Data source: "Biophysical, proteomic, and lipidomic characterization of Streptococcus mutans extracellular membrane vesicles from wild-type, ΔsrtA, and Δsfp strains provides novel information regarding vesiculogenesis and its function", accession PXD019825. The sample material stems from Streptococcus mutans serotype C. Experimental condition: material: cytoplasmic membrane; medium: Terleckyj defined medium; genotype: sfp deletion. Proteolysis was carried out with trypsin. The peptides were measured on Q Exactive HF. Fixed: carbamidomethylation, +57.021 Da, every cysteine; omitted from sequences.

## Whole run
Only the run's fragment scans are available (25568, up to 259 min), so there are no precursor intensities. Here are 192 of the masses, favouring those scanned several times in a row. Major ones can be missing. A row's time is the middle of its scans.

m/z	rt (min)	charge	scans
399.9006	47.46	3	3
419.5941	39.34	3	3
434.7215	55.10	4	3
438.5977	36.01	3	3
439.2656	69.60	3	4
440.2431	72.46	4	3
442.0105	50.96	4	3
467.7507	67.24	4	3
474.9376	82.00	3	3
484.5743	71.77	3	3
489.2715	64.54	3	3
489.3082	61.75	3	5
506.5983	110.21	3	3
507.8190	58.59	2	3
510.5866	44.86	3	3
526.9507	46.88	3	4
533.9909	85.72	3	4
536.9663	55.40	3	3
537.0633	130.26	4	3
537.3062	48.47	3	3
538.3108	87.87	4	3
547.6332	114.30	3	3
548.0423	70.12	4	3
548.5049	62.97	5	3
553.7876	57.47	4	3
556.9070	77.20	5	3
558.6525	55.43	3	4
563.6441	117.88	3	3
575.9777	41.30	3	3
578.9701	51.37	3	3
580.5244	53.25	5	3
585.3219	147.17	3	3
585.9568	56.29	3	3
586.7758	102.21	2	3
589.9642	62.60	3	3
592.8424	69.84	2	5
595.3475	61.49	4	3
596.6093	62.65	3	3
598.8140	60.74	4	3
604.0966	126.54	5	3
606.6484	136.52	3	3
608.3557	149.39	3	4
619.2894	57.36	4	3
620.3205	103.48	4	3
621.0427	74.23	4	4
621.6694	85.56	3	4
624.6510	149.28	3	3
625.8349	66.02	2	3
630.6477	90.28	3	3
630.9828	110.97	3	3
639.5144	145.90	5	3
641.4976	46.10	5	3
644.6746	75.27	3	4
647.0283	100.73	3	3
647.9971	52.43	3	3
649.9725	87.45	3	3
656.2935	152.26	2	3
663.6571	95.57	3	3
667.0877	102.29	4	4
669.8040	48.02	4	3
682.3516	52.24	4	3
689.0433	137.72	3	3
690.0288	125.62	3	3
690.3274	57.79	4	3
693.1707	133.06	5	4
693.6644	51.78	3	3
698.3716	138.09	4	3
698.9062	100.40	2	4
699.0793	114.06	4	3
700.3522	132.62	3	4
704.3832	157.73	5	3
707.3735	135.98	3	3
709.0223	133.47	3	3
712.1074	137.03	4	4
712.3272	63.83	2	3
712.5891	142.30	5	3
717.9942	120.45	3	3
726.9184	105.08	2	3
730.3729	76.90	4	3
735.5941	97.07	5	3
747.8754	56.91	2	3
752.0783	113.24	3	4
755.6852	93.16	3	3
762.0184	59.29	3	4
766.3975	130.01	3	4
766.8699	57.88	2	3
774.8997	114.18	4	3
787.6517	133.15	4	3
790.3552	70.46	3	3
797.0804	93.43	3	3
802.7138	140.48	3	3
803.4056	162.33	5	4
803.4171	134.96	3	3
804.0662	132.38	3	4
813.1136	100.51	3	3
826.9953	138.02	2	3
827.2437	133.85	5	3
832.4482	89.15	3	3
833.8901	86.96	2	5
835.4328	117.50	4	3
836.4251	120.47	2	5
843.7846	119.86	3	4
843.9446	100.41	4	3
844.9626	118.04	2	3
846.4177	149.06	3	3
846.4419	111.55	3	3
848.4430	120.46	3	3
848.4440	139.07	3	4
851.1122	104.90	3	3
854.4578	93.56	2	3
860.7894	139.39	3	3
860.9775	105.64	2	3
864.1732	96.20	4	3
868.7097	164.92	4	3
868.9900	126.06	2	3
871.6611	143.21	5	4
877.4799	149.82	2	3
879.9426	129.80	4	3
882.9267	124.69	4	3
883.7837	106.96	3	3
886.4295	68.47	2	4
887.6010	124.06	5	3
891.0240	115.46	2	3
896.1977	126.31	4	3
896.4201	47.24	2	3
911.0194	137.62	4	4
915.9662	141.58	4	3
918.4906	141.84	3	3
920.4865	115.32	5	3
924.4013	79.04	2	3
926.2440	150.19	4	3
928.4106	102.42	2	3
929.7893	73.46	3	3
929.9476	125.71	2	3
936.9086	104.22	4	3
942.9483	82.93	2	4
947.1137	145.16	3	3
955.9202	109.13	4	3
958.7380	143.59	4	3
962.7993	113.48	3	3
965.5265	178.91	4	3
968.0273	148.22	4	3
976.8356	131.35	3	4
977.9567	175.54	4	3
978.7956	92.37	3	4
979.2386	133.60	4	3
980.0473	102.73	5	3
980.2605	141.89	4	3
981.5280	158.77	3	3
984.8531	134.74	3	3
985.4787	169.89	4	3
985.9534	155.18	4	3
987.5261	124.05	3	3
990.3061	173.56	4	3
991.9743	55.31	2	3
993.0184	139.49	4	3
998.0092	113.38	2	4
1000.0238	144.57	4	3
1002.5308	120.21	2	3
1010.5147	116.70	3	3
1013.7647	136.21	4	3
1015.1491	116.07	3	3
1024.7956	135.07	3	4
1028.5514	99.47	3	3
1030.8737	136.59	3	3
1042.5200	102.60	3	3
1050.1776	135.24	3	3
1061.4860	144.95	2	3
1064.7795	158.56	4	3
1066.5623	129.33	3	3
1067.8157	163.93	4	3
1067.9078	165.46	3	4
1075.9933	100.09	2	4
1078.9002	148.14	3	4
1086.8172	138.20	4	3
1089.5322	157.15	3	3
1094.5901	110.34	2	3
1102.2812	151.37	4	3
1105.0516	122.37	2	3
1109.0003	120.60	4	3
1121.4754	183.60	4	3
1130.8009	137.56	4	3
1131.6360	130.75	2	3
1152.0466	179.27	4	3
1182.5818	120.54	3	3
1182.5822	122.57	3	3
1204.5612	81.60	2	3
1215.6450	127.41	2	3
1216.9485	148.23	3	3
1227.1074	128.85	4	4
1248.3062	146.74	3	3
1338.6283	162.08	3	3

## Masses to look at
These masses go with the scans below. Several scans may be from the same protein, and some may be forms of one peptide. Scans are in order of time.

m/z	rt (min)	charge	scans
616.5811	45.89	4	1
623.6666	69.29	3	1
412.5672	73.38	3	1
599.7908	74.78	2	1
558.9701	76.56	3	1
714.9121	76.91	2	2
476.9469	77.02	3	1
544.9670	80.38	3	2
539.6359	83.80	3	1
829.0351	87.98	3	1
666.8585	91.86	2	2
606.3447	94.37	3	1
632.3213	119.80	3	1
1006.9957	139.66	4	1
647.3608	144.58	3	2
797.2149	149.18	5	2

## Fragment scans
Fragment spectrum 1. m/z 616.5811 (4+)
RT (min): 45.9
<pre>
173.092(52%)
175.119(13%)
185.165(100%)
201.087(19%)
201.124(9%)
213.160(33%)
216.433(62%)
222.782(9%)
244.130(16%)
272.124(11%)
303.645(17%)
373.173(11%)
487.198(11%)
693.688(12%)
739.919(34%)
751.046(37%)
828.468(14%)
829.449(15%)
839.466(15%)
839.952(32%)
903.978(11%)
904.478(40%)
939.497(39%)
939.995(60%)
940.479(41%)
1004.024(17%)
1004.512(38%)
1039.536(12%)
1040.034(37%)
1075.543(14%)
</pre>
Best hit: IVTAAEAEAEKDRLHGVGIAQQ(+0.98)R
Estimated confidence: weak
Not ruled out: IVTAAEAEAEKDRLHGVGIAQ(+0.98)QR - very weak
These differ only in where the modification sits.
Source protein: SPFH domain-containing protein (IGS65_006640, A0AAX1K0Y4), if the peptide is right
Peak labels, taking the likeliest candidate: 173.09 internal TA, 175.12 y1, 185.17 a2, 201.09 internal AE, 201.12 internal VT, 213.16 b2, 244.13 internal KD, 272.12 internal AAE, 373.17 internal EKD, 693.69 y19 3+, 739.92 y13 2+, 751.05 y21 3+, 829.45 y8, 839.95 y15 2+, 904.48 y16 2+, 940.00 y17 2+, 1004.51 y18 2+, 1040.03 y19 2+, 1075.54 y20 2+

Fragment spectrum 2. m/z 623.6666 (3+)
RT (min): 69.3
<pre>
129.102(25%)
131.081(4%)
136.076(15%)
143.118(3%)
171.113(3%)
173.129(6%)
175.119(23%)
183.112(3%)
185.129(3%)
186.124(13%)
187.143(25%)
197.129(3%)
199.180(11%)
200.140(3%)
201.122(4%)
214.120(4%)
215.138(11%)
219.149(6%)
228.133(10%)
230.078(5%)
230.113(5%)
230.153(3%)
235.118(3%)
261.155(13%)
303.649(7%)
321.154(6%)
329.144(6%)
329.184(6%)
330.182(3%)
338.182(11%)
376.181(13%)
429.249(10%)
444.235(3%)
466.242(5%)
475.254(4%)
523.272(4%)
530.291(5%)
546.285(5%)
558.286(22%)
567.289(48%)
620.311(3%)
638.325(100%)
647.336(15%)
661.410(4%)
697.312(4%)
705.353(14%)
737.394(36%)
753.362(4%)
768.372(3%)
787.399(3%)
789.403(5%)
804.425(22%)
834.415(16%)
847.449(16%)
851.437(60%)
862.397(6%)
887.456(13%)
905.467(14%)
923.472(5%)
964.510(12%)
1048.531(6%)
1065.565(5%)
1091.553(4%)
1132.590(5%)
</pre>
Best hit: TKDNVFVTLNVATQYR
Estimated confidence: very strong
Source protein: SPFH domain-containing protein (IGS65_006640, A0AAX1K0Y4)
Peak labels: 136.08 imm. Y, 143.12 internal VA-CO, 171.11 internal VA, 173.13 internal VT-CO, 175.12 y1, 183.11 internal VT-H2O, 186.12 internal NV-CO, 187.14 internal TL-CO, 197.13 internal TL-H2O, 200.14 internal LN-CO, 201.12 internal VT, 214.12 internal NV, 215.14 internal TL, 228.13 internal LN, 230.08 internal DN, 230.11 b4 2+, 230.15 b2, 321.15 y2-NH3, 329.14 internal DNV, 329.18 internal TLN, 338.18 y2, 444.24 b8-H2O 2+, 466.24 y3, 530.29 a5, 558.29 b5, 567.29 y4, 620.31 y5-H2O, 638.33 y5, 705.35 b6, 737.39 y6, 787.40 b7-NH3, 804.43 b7, 834.42 y7-NH3, 851.44 y7, 887.46 b8-H2O, 905.47 b8, 964.51 y8, 1048.53 y9-NH3, 1065.57 y9, 1132.59 b10

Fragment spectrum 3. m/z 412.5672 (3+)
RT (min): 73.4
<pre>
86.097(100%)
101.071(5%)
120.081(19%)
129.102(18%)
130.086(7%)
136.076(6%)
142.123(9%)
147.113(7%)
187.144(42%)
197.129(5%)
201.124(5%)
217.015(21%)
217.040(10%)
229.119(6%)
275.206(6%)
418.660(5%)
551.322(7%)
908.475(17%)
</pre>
Best hit: LTLDELFEKK
Estimated confidence: strong
Source protein: SPFH domain-containing protein (IGS65_006640, A0AAX1K0Y4)
Peak labels: 86.10 imm. L/I, 120.08 imm. F, 129.10 y1-H2O, 130.09 y1-NH3, 147.11 y1, 187.14 a2, 197.13 b2-H2O, 201.12 internal LD-CO, 229.12 internal LD, 275.21 y2, 551.32 y4, 908.48 y7

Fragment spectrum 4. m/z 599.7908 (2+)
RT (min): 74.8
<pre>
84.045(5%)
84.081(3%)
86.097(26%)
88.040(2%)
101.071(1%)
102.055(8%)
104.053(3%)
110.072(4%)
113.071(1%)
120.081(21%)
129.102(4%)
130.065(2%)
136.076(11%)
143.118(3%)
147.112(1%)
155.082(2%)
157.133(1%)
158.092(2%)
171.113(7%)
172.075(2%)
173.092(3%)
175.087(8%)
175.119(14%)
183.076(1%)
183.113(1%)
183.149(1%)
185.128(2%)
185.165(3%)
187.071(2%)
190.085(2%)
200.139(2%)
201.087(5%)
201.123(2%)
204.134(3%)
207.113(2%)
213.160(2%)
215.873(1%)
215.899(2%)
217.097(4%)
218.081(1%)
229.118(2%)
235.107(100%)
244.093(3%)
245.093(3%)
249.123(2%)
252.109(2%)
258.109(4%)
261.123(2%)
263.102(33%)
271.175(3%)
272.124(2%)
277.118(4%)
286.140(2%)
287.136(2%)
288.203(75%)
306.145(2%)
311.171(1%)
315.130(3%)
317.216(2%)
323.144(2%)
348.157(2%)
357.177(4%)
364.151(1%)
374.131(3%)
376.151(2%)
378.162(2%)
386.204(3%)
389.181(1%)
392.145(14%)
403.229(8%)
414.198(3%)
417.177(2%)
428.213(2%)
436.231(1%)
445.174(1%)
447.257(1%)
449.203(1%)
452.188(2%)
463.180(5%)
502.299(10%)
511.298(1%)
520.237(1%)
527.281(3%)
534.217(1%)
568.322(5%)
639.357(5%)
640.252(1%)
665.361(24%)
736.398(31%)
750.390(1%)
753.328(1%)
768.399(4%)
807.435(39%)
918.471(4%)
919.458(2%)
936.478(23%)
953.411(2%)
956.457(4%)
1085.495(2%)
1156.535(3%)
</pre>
Best hit: DFEAAYVDIR
Estimated confidence: very strong
Source protein: Proline--tRNA ligase (proS, Q8DSJ9)
Peak labels: 84.05 imm. E-H2O, 86.10 imm. L/I, 88.04 a1, 102.06 imm. E, 120.08 imm. F, 136.08 imm. Y, 158.09 y1-NH3, 173.09 internal EA-CO, 175.12 y1, 183.08 internal EA-H2O, 201.09 internal EA, 201.12 internal DI-CO, 229.12 internal DI, 235.11 a2, 245.09 b2-H2O, 249.12 internal FE-CO, 263.10 b2, 271.18 y2-NH3, 272.12 internal EAA, 277.12 internal FE, 288.20 y2, 306.15 internal AAY, 348.16 internal FEA, 364.15 a3, 374.13 b3-H2O, 386.20 y3-NH3, 392.15 b3, 403.23 y3, 445.17 b4-H2O, 449.20 internal AYVD, 463.18 b4, 502.30 y4, 534.22 b5, 665.36 y5, 736.40 y6, 807.44 y7, 918.47 y8-H2O, 919.46 y8-NH3, 936.48 y8
Further peaks fit a co-eluting peptide: LGADAVIAEGMEAGGHIGK, 3+, precursor 599.30. Ions: 147.11 y1, 171.11 b2, 204.13 y2, 317.22 y3, 357.18 b4, 428.21 b5, 511.30 y5, 527.28 b6, 568.32 y6, 639.36 y7, 768.40 y8, 956.46 y10, 1156.54 y12

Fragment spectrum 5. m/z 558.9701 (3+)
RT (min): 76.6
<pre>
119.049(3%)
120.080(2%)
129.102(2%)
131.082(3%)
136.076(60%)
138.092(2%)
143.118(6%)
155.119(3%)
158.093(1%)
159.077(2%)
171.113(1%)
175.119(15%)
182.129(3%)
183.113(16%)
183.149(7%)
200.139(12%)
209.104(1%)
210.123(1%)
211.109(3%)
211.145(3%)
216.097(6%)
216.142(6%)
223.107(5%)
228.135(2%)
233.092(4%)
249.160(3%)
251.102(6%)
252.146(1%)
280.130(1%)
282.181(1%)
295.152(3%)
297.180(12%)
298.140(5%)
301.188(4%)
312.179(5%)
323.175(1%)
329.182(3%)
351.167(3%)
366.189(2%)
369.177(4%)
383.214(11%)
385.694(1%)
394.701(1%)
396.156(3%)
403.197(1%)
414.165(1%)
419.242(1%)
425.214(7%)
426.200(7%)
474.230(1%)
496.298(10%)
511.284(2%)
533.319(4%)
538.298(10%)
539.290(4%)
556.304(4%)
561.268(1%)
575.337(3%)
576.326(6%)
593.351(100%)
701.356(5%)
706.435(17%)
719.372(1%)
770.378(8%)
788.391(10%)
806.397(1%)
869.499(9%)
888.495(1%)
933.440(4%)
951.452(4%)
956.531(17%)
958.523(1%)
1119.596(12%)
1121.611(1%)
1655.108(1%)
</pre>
Best hit: QVSAGIYSYLPLAHR
Estimated confidence: very strong
Source protein: Proline--tRNA ligase (proS, Q8DSJ9)
Peak labels: 131.08 internal SA-CO, 136.08 imm. Y, 143.12 internal GI-CO, 158.09 y1-NH3, 159.08 internal SA, 171.11 internal GI, 175.12 y1, 183.15 internal LP-CO, 200.14 a2, 209.10 internal AH, 210.12 b2-H2O, 211.11 b2-NH3, 211.15 internal LP, 216.10 internal SAG, 223.11 internal YS-CO, 228.14 b2, 233.09 internal YS-H2O, 251.10 internal YS, 282.18 internal PLA, 295.15 y2-NH3, 297.18 y5 2+, 298.14 b3-NH3, 312.18 y2, 329.18 internal SAGI, 366.19 y3-NH3, 369.18 b4-NH3, 383.21 y3, 396.16 internal YSY-H2O, 414.17 internal YSY, 419.24 internal PLAH, 425.21 b5-H2O, 426.20 b5-NH3, 496.30 y4, 538.30 b6-H2O, 556.30 b6, 576.33 y5-NH3, 593.35 y5, 701.36 b7-H2O, 706.44 y6, 719.37 b7, 788.39 b8-H2O, 806.40 b8, 869.50 y7, 951.45 b9-H2O, 956.53 y8, 1119.60 y9

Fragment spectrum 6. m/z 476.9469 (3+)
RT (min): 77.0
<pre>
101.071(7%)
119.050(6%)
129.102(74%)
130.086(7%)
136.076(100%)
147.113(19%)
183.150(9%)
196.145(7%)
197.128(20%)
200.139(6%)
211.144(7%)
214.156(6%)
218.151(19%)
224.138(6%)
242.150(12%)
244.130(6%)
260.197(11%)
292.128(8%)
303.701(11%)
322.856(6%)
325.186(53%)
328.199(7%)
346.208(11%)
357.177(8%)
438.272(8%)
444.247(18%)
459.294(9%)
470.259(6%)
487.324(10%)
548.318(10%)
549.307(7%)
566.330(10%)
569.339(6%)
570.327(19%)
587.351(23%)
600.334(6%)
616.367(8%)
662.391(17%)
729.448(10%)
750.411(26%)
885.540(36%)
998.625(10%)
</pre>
Best hit: QLPLNLYQIQAK
Estimated confidence: very strong
Source protein: Proline--tRNA ligase (proS, Q8DSJ9)
Peak labels: 101.07 a1, 129.10 y1-H2O, 130.09 y1-NH3, 136.08 imm. Y, 147.11 y1, 183.15 internal LP-CO, 200.14 y2-H2O, 211.14 internal LP, 214.16 a2, 218.15 y2, 224.14 b2-H2O, 242.15 b2, 292.13 internal YQ, 325.19 internal PLN, 328.20 y3-H2O, 346.21 y3, 438.27 internal LPLN, 459.29 y4, 548.32 b5-H2O, 549.31 b5-NH3, 566.33 b5, 570.33 y5-NH3, 587.35 y5, 662.39 b6-NH3, 750.41 y6
Further peaks fit a co-eluting peptide: VSDKIGVIENLLK, 3+, precursor 476.62. Ions: 260.20 y2, 487.32 y4, 600.33 b6, 616.37 y5, 729.45 y6, 885.54 y8, 998.63 y9

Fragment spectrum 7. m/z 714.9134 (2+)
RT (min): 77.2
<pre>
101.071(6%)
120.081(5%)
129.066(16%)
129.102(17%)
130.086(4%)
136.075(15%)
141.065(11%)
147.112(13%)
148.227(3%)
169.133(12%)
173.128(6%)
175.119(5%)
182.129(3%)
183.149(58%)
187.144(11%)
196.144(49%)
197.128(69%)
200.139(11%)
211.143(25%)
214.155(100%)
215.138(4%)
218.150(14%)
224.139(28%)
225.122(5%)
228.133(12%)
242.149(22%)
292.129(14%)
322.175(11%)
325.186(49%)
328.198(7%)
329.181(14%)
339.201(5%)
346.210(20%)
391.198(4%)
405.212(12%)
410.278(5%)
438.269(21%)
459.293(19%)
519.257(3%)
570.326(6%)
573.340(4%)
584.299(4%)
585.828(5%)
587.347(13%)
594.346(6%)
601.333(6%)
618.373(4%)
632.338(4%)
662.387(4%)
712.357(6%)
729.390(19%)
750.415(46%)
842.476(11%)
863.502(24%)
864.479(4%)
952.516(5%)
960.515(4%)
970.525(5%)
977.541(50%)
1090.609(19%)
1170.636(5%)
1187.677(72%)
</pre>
Same neutral mass as scan 6, at another charge and at about the same time. Recurring here: that scan's b2, y1, y2, y3, y4, y5 and y6.
Best hit: QLPLNLYQIQAK
Estimated confidence: very strong
Source protein: Proline--tRNA ligase (proS, Q8DSJ9)
Peak labels: 101.07 a1, 129.10 y1-H2O, 130.09 y1-NH3, 136.08 imm. Y, 147.11 y1, 183.15 internal LP-CO, 200.14 y2-H2O, 211.14 internal LP, 214.16 a2, 218.15 y2, 224.14 b2-H2O, 225.12 b2-NH3, 228.13 internal LN, 242.15 b2, 292.13 internal YQ, 322.18 b3-NH3, 325.19 internal PLN, 328.20 y3-H2O, 329.18 y3-NH3, 339.20 b3, 346.21 y3, 391.20 internal NLY, 405.21 internal LYQ, 438.27 internal LPLN, 459.29 y4, 519.26 internal NLYQ, 570.33 y5-NH3, 585.83 y10-NH3 2+, 587.35 y5, 594.35 y10 2+, 601.33 internal PLNLY, 662.39 b6-NH3, 729.39 internal PLNLYQ, 750.42 y6, 842.48 b7, 863.50 y7, 952.52 b8-H2O, 960.52 y8-NH3, 970.53 b8, 977.54 y8, 1090.61 y9, 1170.64 y10-NH3, 1187.68 y10

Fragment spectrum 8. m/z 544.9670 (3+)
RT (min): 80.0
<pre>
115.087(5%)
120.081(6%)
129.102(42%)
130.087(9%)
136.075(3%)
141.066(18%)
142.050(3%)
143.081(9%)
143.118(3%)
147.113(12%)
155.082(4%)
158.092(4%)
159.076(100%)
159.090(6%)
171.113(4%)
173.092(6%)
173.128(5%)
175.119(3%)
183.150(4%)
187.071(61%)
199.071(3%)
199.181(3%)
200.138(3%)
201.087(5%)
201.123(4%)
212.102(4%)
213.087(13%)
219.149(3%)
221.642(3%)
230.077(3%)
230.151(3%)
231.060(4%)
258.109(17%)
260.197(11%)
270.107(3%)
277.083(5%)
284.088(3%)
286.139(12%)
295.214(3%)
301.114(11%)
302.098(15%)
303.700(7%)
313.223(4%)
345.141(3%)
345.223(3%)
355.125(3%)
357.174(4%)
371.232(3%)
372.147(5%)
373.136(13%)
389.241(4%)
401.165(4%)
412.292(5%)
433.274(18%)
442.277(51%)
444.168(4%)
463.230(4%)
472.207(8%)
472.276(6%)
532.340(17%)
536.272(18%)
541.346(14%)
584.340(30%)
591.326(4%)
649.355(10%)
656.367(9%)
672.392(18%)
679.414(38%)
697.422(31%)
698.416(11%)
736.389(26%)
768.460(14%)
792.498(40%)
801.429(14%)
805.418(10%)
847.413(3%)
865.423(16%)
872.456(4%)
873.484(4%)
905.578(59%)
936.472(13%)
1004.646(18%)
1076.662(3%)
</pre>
Best hit: KAIVDGLAESIM(+15.99)ELK
Estimated confidence: very strong
Source protein: SPFH domain-containing protein (IGS65_006640, A0AAX1K0Y4)
Peak labels: 129.10 y1-H2O, 130.09 y1-NH3, 147.11 y1, 200.14 b2, 260.20 y2, 286.14 internal DGL, 295.21 b3-H2O, 313.22 b3, 357.17 internal DGLA, 371.23 y3-H2O, 389.24 y3, 412.29 b4, 472.28 y4-CH4SO, 536.27 y4, 584.34 b6, 649.36 y5, 672.39 y6-CH4SO, 679.41 b7-H2O, 697.42 b7, 736.39 y6, 768.46 b8, 801.43 y7-CH4SO, 847.41 y7-H2O, 865.42 y7, 936.47 y8
Further peaks fit a co-eluting peptide: KWYIVDATDVPLGR, 3+, precursor 544.96. Ions: 175.12 y1, 345.22 y3, 442.28 y4, 541.35 y5, 591.33 b4, 656.37 y6, 805.42 b6

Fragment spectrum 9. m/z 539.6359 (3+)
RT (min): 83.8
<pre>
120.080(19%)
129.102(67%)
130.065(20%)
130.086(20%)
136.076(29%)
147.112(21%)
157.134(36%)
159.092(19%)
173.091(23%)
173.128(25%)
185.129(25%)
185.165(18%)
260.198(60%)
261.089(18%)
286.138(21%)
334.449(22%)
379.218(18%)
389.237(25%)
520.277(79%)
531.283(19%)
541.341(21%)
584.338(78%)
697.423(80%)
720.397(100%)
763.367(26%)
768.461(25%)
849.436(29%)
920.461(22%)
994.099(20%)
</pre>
Against scan 8, this peptide measures about 15.99 Da lighter. Shared peaks include that scan's b6, b7, b8, y1, y2 and y3. Moved by the same mass: scan 8's y4 to 520.28, y6 to 720.40, y7 to 849.44.
Best hit: KAIVDGLAESIMELK
Estimated confidence: very strong
Source protein: SPFH domain-containing protein (IGS65_006640, A0AAX1K0Y4)
Peak labels: 129.10 y1-H2O, 130.09 y1-NH3, 147.11 y1, 157.13 internal AI-CO, 185.13 internal AI, 260.20 y2, 261.09 internal ME, 286.14 internal DGL, 389.24 y3, 520.28 y4, 584.34 b6, 697.42 b7, 720.40 y6, 768.46 b8, 849.44 y7

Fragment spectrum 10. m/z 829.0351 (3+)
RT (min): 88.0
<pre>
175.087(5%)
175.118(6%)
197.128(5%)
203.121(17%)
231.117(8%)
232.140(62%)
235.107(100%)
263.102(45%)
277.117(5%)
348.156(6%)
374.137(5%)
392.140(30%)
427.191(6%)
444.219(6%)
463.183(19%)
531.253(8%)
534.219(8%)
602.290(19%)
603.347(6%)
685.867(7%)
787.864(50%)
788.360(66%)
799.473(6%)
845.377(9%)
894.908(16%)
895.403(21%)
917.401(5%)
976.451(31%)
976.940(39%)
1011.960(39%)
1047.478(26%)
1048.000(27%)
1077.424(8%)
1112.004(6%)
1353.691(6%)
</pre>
Compared with scan 4, this peptide measures about 1286.52 Da heavier. Recurring here: scan 4's b2, b3, b4, b5 and y1.
Best hit: DFEAAYVDIREVCEGEASPDGR
Estimated confidence: very strong
Source protein: Proline--tRNA ligase (proS, Q8DSJ9)
Peak labels: 175.12 y1, 232.14 y2, 235.11 a2, 263.10 b2, 277.12 internal FE, 348.16 internal FEA, 374.14 b3-H2O, 392.14 b3, 427.19 y4-NH3, 444.22 y4, 463.18 b4, 531.25 y5, 534.22 b5, 602.29 y6, 787.86 y14 2+, 788.36 y8, 845.38 y15 2+, 894.91 y16 2+, 895.40 y16 2+ isotope, 917.40 y9, 976.45 y17 2+, 1011.96 y18 2+, 1047.48 y19 2+, 1077.42 y10, 1112.00 y20 2+

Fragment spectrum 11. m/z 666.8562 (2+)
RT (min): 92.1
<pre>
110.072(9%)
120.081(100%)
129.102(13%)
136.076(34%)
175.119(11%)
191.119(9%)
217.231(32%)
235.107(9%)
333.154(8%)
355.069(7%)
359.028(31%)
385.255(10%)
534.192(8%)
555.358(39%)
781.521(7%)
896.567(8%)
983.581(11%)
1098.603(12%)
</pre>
Best hit: FSDSDLIGLPIR
Estimated confidence: strong
Source protein: Proline--tRNA ligase (proS, Q8DSJ9)
Peak labels: 120.08 imm. F, 175.12 y1, 235.11 b2, 385.26 y3, 534.19 b5-H2O, 555.36 y5, 781.52 y7, 896.57 y8, 983.58 y9, 1098.60 y10

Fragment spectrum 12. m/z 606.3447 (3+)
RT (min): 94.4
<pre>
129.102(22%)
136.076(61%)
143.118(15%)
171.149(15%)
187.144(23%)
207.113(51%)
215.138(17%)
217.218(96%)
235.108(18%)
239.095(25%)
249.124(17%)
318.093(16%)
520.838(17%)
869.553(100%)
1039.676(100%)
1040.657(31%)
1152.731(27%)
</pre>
Against scan 11, this peptide measures about 484.31 Da heavier. The peaks in common include that scan's b2. Shifted by that mass: that scan's y3 to 869.55 (y8 here), y5 to 1039.68 (y10 here).
Best hit: FSDSDLIGLPIRVTVGK
Estimated confidence: strong
Source protein: Proline--tRNA ligase (proS, Q8DSJ9)
Peak labels: 129.10 y1-H2O, 207.11 a2, 235.11 b2, 318.09 internal DSD, 869.55 y8, 1039.68 y10, 1152.73 y11

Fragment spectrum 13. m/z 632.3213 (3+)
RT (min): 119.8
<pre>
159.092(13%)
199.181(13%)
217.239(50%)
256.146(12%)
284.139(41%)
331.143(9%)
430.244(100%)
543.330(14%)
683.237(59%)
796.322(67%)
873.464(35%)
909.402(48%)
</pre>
Best hit: HWDEDILLGCILPWK
Estimated confidence: strong
Source protein: YrdC-like domain-containing protein (SMU_1377c, Q8DTG7)
Peak labels: 159.09 imm. W, 256.15 internal PW-CO, 284.14 internal PW, 331.14 internal LGC, 430.24 y3, 543.33 y4, 683.24 b5, 796.32 b6, 873.46 y7, 909.40 b7

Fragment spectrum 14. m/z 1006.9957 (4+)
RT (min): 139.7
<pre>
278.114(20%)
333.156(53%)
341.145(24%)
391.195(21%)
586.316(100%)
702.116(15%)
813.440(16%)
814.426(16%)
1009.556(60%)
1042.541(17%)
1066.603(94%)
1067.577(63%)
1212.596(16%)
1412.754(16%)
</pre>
Best hit: NYLGADFLEPANEEEAREIFSASFGSLGPVNLPENVK isolated at M+1
Estimated confidence: weak
Source protein: Proline--tRNA ligase (proS, Q8DSJ9), if the peptide is right
Peak labels: 278.11 b2, 341.15 internal PEN, 391.20 b3, 586.32 y5, 813.44 y7, 1009.56 y9

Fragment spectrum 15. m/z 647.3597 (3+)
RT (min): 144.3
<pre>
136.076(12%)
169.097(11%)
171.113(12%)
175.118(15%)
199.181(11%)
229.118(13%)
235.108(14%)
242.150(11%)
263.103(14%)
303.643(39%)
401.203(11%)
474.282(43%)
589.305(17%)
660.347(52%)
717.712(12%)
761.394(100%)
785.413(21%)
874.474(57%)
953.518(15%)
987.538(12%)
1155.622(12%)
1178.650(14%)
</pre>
Best hit: IGAVEMLAPALLTADLWR
Estimated confidence: very strong
Source protein: Proline--tRNA ligase (proS, Q8DSJ9)
Peak labels: 169.10 internal AP, 171.11 b2, 175.12 y1, 229.12 internal VE, 242.15 b3, 401.20 internal LTAD, 474.28 y3, 589.31 y4, 660.35 y5, 761.39 y6, 785.41 b8, 874.47 y7, 953.52 b10

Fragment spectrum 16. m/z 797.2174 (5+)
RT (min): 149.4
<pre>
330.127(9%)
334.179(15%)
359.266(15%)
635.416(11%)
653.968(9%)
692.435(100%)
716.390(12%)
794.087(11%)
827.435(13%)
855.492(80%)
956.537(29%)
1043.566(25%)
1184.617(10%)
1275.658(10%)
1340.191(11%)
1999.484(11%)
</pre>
Best hit: LTLDELFEKKDEIALEVQHQVAEEMSTYGYIIVK
Estimated confidence: strong
Source protein: SPFH domain-containing protein (IGS65_006640, A0AAX1K0Y4)
Peak labels: 330.13 internal AEE, 359.27 y3, 635.42 y5, 692.44 y6, 794.09 b20 3+, 855.49 y7, 956.54 y8, 1043.57 y9, 1275.66 b22 2+, 1340.19 b23 2+

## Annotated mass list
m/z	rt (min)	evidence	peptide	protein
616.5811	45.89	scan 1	IVTAAEAEAEKDRLHGVGIAQQ(+0.98)R (only a guess)	SPFH domain-containing protein (A0AAX1K0Y4), if the peptide is right
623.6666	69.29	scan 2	TKDNVFVTLNVATQYR	SPFH domain-containing protein (A0AAX1K0Y4)
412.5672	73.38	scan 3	LTLDELFEKK	SPFH domain-containing protein (A0AAX1K0Y4)
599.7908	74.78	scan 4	DFEAAYVDIR	proS
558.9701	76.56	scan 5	QVSAGIYSYLPLAHR	proS
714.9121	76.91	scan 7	QLPLNLYQIQAK	proS
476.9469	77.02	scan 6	QLPLNLYQIQAK	proS
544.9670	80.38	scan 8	KAIVDGLAESIM(+15.99)ELK	SPFH domain-containing protein (A0AAX1K0Y4)
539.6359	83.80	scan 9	KAIVDGLAESIMELK	SPFH domain-containing protein (A0AAX1K0Y4)
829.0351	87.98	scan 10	DFEAAYVDIREVCEGEASPDGR	proS
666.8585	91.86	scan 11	FSDSDLIGLPIR	proS
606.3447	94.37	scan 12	FSDSDLIGLPIRVTVGK	proS
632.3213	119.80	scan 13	HWDEDILLGCILPWK	YrdC-like domain-containing protein (Q8DTG7)
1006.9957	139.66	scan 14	NYLGADFLEPANEEEAREIFSASFGSLGPVNLPENVK isolated at M+1 (uncertain)	proS, if the peptide is right
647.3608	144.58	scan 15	IGAVEMLAPALLTADLWR	proS
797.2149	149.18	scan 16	LTLDELFEKKDEIALEVQHQVAEEMSTYGYIIVK	SPFH domain-containing protein (A0AAX1K0Y4)

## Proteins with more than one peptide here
- Scans 2, 3, 8, 9 and 16: 4 peptides of SPFH domain-containing protein (IGS65_006640, A0AAX1K0Y4). These scans cover residues 77-92, 127-160 and 223-237 of its 295 residues. Scan 1 may belong here too.
- Scans 4, 5, 6, 7, 10, 11, 12 and 15: 7 peptides of Proline--tRNA ligase (proS, Q8DSJ9). These scans cover residues 34-48, 64-81, 127-138, 413-434 and 566-582 of its 616 residues. Scan 14 may belong here too.